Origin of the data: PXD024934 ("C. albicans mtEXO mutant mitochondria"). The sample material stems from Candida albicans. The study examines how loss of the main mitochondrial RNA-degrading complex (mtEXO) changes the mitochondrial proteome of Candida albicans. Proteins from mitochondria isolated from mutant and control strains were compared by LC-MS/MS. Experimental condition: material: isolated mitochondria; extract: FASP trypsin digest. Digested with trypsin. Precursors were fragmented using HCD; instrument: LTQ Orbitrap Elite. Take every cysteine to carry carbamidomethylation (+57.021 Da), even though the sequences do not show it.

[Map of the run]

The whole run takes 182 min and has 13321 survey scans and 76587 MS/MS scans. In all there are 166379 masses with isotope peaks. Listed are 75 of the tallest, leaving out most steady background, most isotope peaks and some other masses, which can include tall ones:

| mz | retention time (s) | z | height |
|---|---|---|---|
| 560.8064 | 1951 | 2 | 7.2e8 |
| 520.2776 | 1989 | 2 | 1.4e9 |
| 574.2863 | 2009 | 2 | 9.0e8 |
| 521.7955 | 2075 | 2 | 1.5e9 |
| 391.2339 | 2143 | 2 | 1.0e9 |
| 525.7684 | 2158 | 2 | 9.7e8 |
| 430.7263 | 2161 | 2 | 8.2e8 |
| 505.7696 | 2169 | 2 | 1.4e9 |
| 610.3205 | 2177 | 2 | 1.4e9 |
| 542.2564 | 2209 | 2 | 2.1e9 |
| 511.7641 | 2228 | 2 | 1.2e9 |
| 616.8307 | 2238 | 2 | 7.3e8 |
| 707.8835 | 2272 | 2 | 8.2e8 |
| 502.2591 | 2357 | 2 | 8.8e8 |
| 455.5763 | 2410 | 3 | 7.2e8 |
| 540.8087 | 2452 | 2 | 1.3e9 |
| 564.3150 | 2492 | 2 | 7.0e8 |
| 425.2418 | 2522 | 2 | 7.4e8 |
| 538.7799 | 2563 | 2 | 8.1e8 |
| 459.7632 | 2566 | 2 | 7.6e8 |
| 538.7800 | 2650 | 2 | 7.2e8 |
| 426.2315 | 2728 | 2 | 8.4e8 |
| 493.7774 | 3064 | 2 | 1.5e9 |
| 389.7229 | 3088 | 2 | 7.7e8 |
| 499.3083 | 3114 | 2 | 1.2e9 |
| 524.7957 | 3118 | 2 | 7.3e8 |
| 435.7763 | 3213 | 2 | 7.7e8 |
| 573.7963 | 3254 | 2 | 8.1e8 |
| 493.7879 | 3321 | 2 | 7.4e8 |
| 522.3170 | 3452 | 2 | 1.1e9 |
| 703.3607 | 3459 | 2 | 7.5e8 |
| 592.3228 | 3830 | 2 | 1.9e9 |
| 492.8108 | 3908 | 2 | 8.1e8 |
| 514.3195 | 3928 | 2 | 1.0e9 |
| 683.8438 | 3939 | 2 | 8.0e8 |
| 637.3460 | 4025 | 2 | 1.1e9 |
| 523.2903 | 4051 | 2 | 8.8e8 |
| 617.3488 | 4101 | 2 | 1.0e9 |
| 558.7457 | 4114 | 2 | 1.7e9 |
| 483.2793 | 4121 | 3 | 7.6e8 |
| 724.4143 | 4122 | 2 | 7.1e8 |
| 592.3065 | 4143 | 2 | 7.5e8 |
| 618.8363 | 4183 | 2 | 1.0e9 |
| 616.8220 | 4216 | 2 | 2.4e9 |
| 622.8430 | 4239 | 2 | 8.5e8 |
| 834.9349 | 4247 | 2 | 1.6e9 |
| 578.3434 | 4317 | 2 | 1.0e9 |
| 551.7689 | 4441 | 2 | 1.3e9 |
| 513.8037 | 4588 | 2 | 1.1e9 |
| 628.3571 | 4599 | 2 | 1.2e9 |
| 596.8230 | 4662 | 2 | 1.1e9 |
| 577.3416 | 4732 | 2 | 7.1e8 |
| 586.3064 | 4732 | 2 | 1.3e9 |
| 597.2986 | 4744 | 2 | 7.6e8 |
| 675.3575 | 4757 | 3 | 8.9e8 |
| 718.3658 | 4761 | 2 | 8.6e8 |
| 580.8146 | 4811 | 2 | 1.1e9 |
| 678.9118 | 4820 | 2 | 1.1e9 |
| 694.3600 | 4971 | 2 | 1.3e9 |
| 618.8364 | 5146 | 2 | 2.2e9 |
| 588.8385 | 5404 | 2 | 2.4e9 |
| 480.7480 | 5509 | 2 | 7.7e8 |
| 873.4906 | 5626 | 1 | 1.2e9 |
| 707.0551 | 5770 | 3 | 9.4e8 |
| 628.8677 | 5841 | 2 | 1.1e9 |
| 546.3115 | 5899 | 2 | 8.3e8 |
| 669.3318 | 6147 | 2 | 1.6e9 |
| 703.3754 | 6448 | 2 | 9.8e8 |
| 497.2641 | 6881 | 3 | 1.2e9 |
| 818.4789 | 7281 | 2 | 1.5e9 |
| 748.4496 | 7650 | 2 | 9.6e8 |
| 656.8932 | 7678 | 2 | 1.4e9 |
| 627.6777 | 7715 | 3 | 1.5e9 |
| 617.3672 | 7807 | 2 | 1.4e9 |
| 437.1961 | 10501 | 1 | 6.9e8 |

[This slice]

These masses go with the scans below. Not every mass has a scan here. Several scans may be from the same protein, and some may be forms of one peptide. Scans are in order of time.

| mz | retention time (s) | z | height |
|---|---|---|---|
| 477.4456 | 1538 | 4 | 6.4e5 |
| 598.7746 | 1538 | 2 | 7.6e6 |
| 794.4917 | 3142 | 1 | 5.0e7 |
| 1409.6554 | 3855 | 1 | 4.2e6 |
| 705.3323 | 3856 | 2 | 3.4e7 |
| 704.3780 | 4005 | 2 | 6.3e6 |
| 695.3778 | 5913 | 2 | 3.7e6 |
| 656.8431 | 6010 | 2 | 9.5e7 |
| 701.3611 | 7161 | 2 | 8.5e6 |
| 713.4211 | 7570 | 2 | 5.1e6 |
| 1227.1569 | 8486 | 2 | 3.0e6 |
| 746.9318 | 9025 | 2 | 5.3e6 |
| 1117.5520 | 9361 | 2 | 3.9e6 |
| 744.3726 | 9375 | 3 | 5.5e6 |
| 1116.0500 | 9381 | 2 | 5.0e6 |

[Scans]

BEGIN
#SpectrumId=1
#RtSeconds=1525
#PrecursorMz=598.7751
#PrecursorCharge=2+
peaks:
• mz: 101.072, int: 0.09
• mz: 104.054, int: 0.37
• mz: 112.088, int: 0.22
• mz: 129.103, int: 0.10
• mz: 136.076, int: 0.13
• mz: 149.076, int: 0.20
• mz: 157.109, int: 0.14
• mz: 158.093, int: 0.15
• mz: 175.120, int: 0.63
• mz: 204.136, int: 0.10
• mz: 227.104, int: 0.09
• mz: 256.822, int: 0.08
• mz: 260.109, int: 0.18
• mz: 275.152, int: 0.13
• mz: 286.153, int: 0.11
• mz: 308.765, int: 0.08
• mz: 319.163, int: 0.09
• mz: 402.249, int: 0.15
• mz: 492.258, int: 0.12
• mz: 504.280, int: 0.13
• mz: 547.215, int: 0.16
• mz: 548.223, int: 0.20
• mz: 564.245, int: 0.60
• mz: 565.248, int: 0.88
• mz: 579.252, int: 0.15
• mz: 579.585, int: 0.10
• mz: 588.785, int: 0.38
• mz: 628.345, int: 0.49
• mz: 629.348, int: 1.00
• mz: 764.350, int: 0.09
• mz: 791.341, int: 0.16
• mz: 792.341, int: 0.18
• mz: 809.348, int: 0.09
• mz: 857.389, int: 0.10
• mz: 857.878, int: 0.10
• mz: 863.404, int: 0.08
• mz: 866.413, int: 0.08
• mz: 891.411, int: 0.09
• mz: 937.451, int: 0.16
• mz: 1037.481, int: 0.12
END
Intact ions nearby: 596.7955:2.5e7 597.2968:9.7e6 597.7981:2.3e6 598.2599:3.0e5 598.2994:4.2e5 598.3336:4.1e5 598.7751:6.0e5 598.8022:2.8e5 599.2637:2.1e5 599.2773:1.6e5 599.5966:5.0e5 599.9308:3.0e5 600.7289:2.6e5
Fragment matches: 204.14 y2 +GK | 319.16 y3 +D | 866.41 y8 | 937.45 y9 +A | 260.11 b2 +MQ | 129.10 y1-H2O | 101.07 imm(Q) | 104.05 imm(M) | 136.08 imm(Y)
Putative peptide: MQANAAYQDGK (probable)

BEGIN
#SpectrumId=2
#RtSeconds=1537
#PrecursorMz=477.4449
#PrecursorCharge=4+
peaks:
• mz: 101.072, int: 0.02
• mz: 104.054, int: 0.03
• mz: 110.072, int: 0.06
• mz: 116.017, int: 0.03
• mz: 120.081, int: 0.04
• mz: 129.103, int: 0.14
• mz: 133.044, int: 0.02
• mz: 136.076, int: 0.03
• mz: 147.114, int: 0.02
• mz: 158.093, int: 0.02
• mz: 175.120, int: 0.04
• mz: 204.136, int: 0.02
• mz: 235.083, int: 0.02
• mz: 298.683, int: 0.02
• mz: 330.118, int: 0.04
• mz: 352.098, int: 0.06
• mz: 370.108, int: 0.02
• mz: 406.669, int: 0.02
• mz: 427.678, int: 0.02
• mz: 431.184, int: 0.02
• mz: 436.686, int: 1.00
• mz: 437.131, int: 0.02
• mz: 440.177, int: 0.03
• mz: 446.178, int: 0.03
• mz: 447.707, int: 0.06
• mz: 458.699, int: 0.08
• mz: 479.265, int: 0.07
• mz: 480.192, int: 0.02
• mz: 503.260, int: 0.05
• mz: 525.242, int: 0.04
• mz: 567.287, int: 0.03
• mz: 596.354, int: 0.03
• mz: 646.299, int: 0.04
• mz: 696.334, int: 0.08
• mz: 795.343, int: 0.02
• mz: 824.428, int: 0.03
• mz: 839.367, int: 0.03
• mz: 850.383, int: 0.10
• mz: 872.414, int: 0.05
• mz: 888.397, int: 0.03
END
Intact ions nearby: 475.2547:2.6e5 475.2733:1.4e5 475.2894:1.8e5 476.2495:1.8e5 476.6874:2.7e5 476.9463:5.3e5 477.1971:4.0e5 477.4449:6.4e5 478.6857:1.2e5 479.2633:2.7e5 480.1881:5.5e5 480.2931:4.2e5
Fragment matches: no ion series assigned
Putative peptide: no reliable match

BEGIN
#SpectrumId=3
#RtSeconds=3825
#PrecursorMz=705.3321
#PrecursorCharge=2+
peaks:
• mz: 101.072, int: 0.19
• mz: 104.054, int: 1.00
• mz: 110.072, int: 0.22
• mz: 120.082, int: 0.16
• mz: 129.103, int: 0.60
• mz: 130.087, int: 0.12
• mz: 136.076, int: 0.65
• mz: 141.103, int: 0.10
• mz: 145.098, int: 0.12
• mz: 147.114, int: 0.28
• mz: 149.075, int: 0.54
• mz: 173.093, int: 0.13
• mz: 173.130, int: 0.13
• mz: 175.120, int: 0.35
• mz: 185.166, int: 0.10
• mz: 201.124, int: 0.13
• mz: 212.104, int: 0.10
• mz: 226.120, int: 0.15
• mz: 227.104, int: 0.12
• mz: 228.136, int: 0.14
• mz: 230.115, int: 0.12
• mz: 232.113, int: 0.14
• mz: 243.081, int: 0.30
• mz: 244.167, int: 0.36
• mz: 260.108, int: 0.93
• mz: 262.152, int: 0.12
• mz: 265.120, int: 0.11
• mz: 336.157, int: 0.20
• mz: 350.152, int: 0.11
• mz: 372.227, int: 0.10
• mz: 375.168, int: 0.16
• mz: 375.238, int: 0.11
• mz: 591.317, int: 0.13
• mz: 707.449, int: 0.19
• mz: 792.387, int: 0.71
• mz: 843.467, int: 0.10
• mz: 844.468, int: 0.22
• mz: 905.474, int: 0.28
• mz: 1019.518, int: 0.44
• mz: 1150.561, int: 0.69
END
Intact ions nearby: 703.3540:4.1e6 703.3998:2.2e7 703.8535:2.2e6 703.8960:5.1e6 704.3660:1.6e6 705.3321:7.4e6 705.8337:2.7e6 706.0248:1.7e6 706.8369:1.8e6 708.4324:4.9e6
Fragment matches: 175.12 y1 +R | 262.15 y2 +S | 375.24 y3 +I | 591.32 y5 +SE | 792.39 y7 +SN | 905.47 y8 +L | 1019.52 y9 +N | 1150.56 y10 +M | 260.11 b2 +MQ | 243.08 b2-NH3 | 232.11 a2 | 173.13 LS-CO internal | 201.12 LS internal | 228.14 NL internal | 101.07 imm(Q) | 104.05 imm(M)
Putative peptide: MQMNLSNSEISR (secure)

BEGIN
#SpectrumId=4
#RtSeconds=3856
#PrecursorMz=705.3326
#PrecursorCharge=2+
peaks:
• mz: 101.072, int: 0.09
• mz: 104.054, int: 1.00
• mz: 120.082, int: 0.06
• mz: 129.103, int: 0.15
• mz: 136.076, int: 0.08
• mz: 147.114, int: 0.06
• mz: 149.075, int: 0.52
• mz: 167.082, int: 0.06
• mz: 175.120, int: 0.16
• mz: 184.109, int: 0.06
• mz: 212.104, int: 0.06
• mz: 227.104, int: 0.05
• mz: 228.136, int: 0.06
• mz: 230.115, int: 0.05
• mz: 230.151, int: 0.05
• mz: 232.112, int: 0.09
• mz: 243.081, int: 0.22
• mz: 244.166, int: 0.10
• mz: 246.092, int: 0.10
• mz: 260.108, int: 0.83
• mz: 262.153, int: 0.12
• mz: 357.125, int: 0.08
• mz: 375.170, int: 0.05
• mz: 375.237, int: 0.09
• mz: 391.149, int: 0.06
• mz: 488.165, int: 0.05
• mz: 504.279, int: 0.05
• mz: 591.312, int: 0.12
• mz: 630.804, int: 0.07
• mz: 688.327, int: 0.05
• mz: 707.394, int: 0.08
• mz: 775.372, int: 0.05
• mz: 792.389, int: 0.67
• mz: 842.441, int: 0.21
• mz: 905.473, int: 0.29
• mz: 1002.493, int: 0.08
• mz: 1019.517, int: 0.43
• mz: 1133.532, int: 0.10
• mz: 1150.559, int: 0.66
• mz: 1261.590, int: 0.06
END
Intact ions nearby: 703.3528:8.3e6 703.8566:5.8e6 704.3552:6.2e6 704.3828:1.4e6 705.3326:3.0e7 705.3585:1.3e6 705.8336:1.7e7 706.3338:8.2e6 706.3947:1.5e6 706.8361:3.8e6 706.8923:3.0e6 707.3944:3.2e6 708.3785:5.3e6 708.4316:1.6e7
The same precursor as scan 3. The peaks in common include that scan's y1, y2, y3, y5, y7, y8, y9 and y10.
Fragment matches: 175.12 y1 +R | 262.15 y2 +S | 375.24 y3 +I | 504.28 y4 +E | 591.31 y5 +S | 792.39 y7 +SN | 905.47 y8 +L | 1019.52 y9 +N | 1150.56 y10 +M | 260.11 b2 +MQ | 391.15 b3 +M | 688.33 y6-NH3 | 1002.49 y9-NH3 | 1133.53 y10-NH3 | 1261.59 y11-NH3 | 630.80 y11-H2O++ | 243.08 b2-NH3 | 488.17 b4-NH3 | 232.11 a2 | 228.14 NL internal | 246.09 MN internal | 101.07 imm(Q) | 104.05 imm(M)
Putative peptide: MQMNLSNSEISR (secure)

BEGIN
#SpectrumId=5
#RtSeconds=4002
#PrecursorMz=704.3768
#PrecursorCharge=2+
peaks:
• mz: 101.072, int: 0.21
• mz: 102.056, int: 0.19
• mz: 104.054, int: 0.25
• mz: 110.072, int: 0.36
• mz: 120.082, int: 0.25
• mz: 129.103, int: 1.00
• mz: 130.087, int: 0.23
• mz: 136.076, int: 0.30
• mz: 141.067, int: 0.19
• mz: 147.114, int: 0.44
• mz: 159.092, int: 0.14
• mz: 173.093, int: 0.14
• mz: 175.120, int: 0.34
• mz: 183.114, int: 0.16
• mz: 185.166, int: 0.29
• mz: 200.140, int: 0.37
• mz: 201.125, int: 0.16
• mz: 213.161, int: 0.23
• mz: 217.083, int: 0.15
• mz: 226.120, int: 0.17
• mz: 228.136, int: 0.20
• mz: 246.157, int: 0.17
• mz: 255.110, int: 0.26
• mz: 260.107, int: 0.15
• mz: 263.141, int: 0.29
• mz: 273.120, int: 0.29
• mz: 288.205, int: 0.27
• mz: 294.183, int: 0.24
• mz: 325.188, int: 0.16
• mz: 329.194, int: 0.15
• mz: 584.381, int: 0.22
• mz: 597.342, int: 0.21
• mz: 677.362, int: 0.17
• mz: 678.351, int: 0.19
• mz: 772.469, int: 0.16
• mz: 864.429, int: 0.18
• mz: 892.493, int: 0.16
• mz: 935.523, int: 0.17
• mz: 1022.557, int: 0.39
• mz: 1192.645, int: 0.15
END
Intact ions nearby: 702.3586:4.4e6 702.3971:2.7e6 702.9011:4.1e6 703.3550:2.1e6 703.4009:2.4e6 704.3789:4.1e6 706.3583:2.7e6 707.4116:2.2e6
Fragment matches: 147.11 y1 +K | 584.38 y5 | 772.47 y7 +TS | 935.52 y8 +Y | 1022.56 y9 +S | 273.12 b3 +GTN | 129.10 y1-H2O | 130.09 y1-NH3 | 141.07 b2-H2O | 255.11 b3-H2O | 325.19 PQV internal | 101.07 imm(Q) | 136.08 imm(Y)
Putative peptide: GTNISYTSPQVLK (probable)

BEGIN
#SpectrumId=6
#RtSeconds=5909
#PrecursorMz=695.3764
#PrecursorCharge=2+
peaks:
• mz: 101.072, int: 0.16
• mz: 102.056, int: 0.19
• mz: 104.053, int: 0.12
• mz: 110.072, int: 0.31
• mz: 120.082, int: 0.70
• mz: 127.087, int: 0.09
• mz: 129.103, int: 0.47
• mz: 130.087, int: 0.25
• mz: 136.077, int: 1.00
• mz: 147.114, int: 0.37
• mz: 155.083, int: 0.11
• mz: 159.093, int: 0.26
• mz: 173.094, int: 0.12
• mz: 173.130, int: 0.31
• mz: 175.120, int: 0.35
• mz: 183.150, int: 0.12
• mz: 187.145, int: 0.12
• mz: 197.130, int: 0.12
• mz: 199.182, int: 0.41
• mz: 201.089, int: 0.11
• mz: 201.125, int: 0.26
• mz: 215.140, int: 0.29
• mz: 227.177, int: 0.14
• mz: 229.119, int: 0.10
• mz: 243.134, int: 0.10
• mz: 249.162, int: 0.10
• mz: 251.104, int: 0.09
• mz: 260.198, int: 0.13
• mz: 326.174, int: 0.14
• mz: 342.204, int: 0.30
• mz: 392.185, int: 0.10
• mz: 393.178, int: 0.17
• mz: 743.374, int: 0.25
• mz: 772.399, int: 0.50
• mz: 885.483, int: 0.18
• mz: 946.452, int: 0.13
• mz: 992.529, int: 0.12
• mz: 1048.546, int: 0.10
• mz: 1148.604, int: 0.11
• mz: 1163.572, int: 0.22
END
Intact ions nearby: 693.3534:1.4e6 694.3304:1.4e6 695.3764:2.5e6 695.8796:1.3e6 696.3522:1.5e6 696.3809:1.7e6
Fragment matches: 175.12 y1 +R | 772.40 y7 | 885.48 y8 +I | 1048.55 y9 +Y | 1163.57 y10 +D | 227.18 b2 +LI | 342.20 b3 +D | 199.18 a2 | 392.19 IDY internal | 102.06 imm(E) | 136.08 imm(Y)
Putative peptide: LIDYIGSLNPER (probable)

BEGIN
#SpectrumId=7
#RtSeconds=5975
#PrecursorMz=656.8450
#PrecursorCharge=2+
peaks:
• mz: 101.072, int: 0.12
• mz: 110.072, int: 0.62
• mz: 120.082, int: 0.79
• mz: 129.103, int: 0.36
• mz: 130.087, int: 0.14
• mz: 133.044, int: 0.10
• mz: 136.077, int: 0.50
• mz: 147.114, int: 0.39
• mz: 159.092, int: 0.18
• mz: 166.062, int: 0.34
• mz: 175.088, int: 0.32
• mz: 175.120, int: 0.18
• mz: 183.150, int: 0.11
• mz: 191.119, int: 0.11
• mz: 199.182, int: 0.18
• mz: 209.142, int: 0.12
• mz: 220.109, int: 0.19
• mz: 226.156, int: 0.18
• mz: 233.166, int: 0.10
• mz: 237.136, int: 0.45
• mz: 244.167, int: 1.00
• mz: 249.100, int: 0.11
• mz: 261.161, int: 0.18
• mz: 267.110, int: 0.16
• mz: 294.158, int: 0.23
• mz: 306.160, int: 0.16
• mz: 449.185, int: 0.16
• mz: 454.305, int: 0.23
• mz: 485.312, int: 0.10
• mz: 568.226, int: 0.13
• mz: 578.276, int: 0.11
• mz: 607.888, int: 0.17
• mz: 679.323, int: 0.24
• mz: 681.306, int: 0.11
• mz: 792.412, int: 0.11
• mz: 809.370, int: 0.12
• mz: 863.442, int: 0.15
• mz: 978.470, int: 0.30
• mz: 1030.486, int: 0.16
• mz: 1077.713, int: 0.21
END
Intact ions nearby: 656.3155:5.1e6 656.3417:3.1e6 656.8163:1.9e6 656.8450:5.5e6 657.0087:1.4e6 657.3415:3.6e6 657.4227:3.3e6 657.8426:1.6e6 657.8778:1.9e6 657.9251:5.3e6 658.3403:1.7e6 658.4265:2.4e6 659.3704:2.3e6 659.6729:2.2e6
Fragment matches: 147.11 y1 +K | 244.17 y2 +P | 568.23 b4 | 681.31 b5 +L | 809.37 b6 +Q | 129.10 y1-H2O | 130.09 y1-NH3 | 226.16 y2-H2O | 101.07 imm(Q) | 110.07 imm(H) | 120.08 imm(F)
Putative peptide: [Acetyl]-MEHQLQFLPK (secure)

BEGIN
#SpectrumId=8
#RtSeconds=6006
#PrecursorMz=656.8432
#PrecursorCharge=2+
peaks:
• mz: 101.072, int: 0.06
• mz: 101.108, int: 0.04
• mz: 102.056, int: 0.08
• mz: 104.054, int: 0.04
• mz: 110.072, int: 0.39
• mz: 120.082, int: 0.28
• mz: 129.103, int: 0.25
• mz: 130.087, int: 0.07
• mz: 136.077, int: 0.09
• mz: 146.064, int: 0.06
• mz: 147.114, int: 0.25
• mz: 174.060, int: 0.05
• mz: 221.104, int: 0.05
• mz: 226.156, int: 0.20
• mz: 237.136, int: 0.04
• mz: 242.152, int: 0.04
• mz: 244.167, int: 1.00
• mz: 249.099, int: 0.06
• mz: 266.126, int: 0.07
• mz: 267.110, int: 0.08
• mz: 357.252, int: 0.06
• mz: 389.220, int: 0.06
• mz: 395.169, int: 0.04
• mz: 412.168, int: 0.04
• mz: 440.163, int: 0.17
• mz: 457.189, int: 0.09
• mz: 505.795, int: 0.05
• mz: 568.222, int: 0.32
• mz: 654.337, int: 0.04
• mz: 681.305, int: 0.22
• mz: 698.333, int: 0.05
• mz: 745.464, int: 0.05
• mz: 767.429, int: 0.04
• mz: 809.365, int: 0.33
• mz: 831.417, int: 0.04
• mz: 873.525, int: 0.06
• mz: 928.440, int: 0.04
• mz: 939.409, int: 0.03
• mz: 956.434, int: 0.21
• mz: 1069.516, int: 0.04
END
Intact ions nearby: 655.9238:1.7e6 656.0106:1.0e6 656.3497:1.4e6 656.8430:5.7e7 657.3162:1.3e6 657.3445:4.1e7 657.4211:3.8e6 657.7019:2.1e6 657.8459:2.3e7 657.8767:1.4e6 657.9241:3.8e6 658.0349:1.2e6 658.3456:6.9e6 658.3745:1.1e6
Same precursor as scan 7. Recurring here: that scan's b4, b5, b6, y1 and y2.
Fragment matches: 147.11 y1 +K | 244.17 y2 +P | 357.25 y3 +L | 745.46 y6 +LQF | 873.53 y7 +Q | 505.80 y8++ +H | 174.06 b1 +[Acetyl]-M | 440.16 b3 +EH | 568.22 b4 +Q | 681.31 b5 +L | 809.37 b6 +Q | 956.43 b7 +F | 1069.52 b8 +L | 129.10 y1-H2O | 130.09 y1-NH3 | 226.16 y2-H2O | 939.41 b7-NH3 | 146.06 a1 | 412.17 a3 | 928.44 a7 | 242.15 QL internal | 249.10 EH-H2O internal | 266.13 HQ internal | 267.11 EH internal | 389.22 LQF internal | 395.17 EHQ internal | 101.07 imm(Q) | 101.11 imm(K) | 102.06 imm(E) | 104.05 imm(M) | 110.07 imm(H) | 120.08 imm(F)
Putative peptide: [Acetyl]-MEHQLQFLPK (secure)

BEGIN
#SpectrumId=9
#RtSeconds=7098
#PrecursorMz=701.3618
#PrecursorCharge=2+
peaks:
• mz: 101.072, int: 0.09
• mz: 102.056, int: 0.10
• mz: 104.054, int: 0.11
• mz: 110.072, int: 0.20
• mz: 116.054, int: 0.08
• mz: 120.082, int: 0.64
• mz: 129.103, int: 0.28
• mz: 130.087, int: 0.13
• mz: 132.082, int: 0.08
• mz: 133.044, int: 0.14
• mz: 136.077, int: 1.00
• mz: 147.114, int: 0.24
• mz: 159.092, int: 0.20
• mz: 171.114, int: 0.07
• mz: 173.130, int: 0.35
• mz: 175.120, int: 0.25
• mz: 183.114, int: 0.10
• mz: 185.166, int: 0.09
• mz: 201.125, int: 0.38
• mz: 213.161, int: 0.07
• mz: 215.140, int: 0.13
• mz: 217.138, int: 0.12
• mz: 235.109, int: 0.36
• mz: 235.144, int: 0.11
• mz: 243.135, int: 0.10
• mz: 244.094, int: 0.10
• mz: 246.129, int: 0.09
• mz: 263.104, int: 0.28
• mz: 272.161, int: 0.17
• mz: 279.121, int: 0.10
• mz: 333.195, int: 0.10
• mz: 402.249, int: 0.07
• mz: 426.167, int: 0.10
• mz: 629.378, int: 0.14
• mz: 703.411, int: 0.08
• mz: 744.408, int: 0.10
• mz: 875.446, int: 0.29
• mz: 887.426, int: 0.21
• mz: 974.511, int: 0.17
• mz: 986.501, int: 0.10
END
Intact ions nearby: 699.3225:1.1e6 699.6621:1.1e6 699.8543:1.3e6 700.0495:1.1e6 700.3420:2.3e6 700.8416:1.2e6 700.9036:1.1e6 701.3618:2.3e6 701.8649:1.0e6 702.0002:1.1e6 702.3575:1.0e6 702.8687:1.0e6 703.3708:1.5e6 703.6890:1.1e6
Fragment matches: 147.11 y1 +K | 333.20 y2 +W | 201.13 b2 +IS | 129.10 y1-H2O | 130.09 y1-NH3 | 183.11 b2-H2O | 173.13 a2 | 235.11 YA internal | 102.06 imm(E) | 120.08 imm(F) | 136.08 imm(Y) | 159.09 imm(W)
Putative peptide: ISSTEGFYALWK (probable)

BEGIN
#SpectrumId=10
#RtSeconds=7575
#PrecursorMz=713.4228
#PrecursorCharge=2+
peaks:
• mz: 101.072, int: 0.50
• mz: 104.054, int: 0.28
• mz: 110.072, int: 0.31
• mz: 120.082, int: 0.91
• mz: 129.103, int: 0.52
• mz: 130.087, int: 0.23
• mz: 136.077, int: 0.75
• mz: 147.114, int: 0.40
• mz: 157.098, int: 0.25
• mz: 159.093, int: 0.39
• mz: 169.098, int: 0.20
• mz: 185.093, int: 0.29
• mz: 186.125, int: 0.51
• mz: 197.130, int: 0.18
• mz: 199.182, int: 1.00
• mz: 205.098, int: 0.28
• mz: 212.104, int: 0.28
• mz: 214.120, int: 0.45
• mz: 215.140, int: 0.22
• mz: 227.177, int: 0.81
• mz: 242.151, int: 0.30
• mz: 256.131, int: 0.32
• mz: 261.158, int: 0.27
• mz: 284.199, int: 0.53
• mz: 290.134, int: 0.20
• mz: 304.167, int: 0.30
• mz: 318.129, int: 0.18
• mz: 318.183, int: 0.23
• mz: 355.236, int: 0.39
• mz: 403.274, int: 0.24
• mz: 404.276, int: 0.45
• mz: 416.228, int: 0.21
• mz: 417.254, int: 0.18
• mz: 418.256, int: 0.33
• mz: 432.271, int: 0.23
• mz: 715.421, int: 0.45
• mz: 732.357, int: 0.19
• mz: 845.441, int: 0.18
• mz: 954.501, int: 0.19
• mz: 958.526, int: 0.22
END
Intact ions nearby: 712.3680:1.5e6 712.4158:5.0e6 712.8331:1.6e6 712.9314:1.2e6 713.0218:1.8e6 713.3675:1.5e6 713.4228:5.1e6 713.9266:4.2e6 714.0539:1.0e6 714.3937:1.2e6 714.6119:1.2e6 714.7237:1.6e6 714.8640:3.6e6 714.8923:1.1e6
Fragment matches: 147.11 y1 +K | 261.16 y2 +N | 732.36 y6 | 845.44 y7 +L | 958.53 y8 +L | 227.18 b2 +IL | 355.24 b3 +Q | 129.10 y1-H2O | 130.09 y1-NH3 | 199.18 a2 | 101.07 imm(Q)
Putative peptide: ILQILLNEIDNK (secure)

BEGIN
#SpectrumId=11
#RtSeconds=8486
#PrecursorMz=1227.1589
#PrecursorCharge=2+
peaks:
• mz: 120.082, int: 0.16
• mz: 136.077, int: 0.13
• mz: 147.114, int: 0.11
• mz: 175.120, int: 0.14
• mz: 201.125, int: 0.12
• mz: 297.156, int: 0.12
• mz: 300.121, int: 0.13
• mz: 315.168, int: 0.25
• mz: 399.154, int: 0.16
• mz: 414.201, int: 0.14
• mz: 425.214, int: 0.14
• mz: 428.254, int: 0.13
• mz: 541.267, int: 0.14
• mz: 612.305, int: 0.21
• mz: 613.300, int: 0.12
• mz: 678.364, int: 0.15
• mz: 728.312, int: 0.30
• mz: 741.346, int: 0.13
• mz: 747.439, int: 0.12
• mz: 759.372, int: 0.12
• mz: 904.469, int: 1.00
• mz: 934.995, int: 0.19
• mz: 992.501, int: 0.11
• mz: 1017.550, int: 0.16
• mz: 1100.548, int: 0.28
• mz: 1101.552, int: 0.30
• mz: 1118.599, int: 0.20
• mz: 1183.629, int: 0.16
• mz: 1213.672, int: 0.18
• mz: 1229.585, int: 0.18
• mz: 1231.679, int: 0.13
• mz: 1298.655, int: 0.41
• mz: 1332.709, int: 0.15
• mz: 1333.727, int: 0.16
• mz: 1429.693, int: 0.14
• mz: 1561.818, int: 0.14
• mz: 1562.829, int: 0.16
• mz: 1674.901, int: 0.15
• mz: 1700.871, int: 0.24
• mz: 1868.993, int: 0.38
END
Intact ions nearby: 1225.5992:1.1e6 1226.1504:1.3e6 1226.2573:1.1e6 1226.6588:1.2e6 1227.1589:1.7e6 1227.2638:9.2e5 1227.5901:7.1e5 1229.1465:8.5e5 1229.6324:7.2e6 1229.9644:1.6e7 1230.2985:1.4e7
Fragment matches: 147.11 y1 +K | 678.36 y6 | 904.47 y8 +PE | 1017.55 y9 +I | 1118.60 y10 +T | 1231.68 y11 +I | 1332.71 y12 +T | 1561.82 y14 +TQ | 1674.90 y15 +L | 1213.67 y11-H2O | 300.12 b3-H2O | 541.27 b6-H2O | 612.31 b7-H2O | 759.37 b8-H2O | 1101.55 b11-H2O | 120.08 imm(F) | 1562.83 y14 13C
Putative peptide: ESTIGAAFLTQTITIPESETTIK isolated at M+2 (probable)

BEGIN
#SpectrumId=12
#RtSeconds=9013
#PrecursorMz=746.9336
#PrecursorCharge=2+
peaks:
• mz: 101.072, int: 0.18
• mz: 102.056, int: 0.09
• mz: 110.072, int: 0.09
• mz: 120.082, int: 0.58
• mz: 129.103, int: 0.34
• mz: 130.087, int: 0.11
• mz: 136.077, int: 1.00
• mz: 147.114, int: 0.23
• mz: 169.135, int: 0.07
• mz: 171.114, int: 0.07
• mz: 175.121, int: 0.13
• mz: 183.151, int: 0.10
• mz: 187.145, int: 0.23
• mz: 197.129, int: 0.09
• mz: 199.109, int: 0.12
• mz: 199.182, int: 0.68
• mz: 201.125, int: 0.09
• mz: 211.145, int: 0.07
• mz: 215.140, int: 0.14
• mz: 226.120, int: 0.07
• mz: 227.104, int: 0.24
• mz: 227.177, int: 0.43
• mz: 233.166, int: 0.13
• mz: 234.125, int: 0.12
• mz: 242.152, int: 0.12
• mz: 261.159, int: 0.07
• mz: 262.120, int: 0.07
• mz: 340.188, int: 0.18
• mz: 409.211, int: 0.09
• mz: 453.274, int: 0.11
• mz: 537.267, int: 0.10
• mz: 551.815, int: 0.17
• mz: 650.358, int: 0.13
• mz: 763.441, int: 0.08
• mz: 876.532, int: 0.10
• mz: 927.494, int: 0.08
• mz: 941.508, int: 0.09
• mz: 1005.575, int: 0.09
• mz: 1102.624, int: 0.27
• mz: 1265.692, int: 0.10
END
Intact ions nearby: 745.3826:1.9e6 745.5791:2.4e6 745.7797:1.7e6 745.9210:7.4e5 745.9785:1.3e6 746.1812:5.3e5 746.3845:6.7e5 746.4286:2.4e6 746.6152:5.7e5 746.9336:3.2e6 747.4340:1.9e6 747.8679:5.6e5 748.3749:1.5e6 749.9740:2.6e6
Fragment matches: 147.11 y1 +K | 409.21 y3 +FD | 537.27 y4 +Q | 650.36 y5 +L | 763.44 y6 +L | 876.53 y7 +L | 1005.58 y8 +E | 1102.62 y9 +P | 551.82 y9++ | 1265.69 y10 +Y | 227.18 b2 +II | 129.10 y1-H2O | 130.09 y1-NH3 | 199.18 a2 | 199.11 PE-CO internal | 227.10 PE internal | 242.15 LQ internal | 340.19 PEL internal | 453.27 PELL internal | 101.07 imm(Q) | 102.06 imm(E) | 120.08 imm(F) | 136.08 imm(Y)
Putative peptide: IIYPELLLQFDK isolated at M+1 (secure)

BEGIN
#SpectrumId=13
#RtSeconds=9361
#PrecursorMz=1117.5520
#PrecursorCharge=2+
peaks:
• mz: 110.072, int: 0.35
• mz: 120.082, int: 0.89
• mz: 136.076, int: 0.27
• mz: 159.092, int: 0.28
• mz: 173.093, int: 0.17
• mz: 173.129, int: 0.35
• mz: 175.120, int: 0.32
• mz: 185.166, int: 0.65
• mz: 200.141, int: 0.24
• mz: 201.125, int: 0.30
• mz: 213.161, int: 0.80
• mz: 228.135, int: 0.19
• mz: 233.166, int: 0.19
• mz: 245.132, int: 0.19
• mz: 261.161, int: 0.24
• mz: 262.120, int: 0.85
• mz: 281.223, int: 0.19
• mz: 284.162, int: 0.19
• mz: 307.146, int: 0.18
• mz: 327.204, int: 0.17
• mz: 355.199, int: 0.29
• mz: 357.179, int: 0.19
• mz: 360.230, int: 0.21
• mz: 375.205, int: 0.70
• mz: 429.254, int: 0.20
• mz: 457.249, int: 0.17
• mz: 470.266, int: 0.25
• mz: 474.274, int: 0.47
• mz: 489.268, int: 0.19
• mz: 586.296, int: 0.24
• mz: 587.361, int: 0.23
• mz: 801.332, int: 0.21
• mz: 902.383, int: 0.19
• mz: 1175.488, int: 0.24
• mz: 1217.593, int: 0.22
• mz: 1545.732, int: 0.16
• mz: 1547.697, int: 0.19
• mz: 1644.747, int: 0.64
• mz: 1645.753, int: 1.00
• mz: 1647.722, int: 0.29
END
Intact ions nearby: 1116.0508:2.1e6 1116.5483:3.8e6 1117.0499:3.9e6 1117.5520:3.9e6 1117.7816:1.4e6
Fragment matches: 307.15 y2 +CK | 801.33 y6 | 902.38 y7 +T | 1175.49 y9 +SW | 1547.70 y13 | 1644.75 y14 +P | 213.16 b2 +VI | 360.23 b3 +F | 474.27 b4 +N | 587.36 b5 +I | 457.25 b4-NH3 | 185.17 a2 | 173.09 TA internal | 173.13 IS-CO internal | 200.14 NI-CO internal | 201.13 IS internal | 228.14 NI internal | 233.17 IF-CO internal | 261.16 IF internal | 262.12 FN internal | 357.18 PSTA internal | 375.21 IFN internal | 470.27 PSTAI internal | 120.08 imm(F) | 136.08 imm(Y) | 159.09 imm(W) | 1645.75 y14 13C
Putative peptide: VIFNIPSTAISWTAYEMCK isolated at M+3 (secure)

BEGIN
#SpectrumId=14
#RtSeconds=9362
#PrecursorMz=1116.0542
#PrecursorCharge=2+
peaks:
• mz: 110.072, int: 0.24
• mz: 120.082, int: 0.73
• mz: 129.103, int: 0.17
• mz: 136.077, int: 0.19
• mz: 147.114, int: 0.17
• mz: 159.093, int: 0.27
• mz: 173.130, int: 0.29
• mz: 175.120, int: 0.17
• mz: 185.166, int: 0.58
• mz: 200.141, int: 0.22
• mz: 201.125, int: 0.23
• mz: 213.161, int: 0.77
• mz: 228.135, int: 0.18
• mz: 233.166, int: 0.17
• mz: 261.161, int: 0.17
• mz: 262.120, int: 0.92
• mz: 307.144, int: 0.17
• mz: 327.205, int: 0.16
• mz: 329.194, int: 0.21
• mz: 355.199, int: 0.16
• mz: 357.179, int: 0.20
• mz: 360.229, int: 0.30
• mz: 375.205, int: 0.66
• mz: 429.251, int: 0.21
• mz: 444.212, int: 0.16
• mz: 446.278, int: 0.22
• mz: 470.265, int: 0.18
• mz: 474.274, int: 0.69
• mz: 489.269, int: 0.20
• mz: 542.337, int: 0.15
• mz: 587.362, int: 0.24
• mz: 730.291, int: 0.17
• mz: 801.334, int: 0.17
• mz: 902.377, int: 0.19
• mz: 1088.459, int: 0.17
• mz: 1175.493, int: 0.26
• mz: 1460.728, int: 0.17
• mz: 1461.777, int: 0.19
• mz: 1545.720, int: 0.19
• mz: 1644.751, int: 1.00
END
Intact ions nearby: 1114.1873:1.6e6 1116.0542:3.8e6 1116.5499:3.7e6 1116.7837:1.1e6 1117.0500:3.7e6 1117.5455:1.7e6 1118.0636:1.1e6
Fragment matches: 147.11 y1 +K | 307.14 y2 +C | 730.29 y5 +YEM | 801.33 y6 +A | 902.38 y7 +T | 1088.46 y8 +W | 1175.49 y9 +S | 1644.75 y14 | 213.16 b2 +VI | 360.23 b3 +F | 474.27 b4 +N | 587.36 b5 +I | 129.10 y1-H2O | 185.17 a2 | 446.28 a4 | 173.13 IS-CO internal | 200.14 NI-CO internal | 201.13 IS internal | 228.14 NI internal | 233.17 IF-CO internal | 261.16 IF internal | 262.12 FN internal | 357.18 PSTA internal | 375.21 IFN internal | 470.27 PSTAI internal | 120.08 imm(F) | 136.08 imm(Y) | 159.09 imm(W)
Putative peptide: VIFNIPSTAISWTAYEMCK (secure)

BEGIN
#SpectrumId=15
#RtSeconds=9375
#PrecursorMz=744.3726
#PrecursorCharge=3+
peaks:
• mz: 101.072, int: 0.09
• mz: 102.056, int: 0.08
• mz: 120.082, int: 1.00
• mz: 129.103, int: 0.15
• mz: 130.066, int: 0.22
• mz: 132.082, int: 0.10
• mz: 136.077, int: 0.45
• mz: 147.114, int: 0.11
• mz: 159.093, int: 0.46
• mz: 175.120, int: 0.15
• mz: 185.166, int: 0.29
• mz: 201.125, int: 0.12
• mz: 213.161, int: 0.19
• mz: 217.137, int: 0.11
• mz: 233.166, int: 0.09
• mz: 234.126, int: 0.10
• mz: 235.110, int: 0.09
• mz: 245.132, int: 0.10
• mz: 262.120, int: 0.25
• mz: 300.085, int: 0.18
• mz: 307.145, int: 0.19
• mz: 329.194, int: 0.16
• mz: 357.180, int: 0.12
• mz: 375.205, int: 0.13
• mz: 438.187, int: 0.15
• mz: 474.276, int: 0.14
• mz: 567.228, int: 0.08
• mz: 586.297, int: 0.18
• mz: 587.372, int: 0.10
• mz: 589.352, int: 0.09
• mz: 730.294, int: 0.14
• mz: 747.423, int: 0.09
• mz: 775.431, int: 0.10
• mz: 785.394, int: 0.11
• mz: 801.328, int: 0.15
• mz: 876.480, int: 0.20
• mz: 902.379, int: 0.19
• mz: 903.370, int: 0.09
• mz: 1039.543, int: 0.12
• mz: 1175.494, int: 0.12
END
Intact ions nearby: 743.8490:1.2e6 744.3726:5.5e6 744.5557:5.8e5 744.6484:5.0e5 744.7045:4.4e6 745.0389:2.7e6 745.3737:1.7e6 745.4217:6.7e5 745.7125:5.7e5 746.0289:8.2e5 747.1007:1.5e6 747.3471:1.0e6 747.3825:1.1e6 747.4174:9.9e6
The same neutral mass as scan 14, in a different charge state and at about the same time. Recurring here: scan 14's b2, b4, y1, y2, y5, y6, y7 and y9.
Fragment matches: 147.11 y1 +K | 307.15 y2 +C | 438.19 y3 +M | 567.23 y4 +E | 730.29 y5 +Y | 801.33 y6 +A | 902.38 y7 +T | 1175.49 y9 +SW | 213.16 b2 +VI | 474.28 b4 +FN | 129.10 y1-H2O | 185.17 a2 | 201.13 IS internal | 234.13 FN-CO internal | 235.11 AY internal | 262.12 FN internal | 357.18 PSTA internal | 375.21 IFN internal | 102.06 imm(E) | 120.08 imm(F) | 136.08 imm(Y) | 159.09 imm(W)
Putative peptide: VIFNIPSTAISWTAYEMCK (secure)

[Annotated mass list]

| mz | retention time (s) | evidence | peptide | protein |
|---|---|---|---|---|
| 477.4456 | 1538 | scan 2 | no label | - |
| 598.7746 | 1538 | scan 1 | MQANAAYQDGK | MRS4 |
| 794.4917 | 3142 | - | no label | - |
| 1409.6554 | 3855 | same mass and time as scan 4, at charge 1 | MQMNLSNSEISR | MRS4 |
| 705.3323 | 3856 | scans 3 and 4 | MQMNLSNSEISR | MRS4 |
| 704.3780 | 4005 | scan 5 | GTNISYTSPQVLK | SEC5 |
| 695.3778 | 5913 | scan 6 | LIDYIGSLNPER | SEC5 |
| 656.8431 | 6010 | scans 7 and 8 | [Acetyl]-MEHQLQFLPK | MRS4 |
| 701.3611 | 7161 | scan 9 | ISSTEGFYALWK | MRS4 |
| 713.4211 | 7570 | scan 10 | ILQILLNEIDNK | SEC5 |
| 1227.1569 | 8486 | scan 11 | ESTIGAAFLTQTITIPESETTIK isolated at M+2 | YPT52 |
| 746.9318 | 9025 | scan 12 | IIYPELLLQFDK isolated at M+1 | SEC5 |
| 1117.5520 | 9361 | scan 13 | VIFNIPSTAISWTAYEMCK isolated at M+3 | MRS4 |
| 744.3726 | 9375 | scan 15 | VIFNIPSTAISWTAYEMCK | MRS4 |
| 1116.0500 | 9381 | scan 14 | VIFNIPSTAISWTAYEMCK | MRS4 |

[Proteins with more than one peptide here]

- Scans 1, 3, 4, 7, 8, 9, 13, 14 and 15: 5 peptides of Mitochondrial thiamine pyrophosphate carrier 1 (MRS4, Q5A2T7). These scans cover residues 1-10, 54-65, 74-85, 160-170 and 298-316 of its 325 residues.
- Scans 5, 6, 10 and 12: 4 peptides of Exocyst complex component SEC5 (SEC5, A0A1D8PQC5). These scans cover residues 373-384, 741-752, 812-824 and 911-922 of its 959 residues.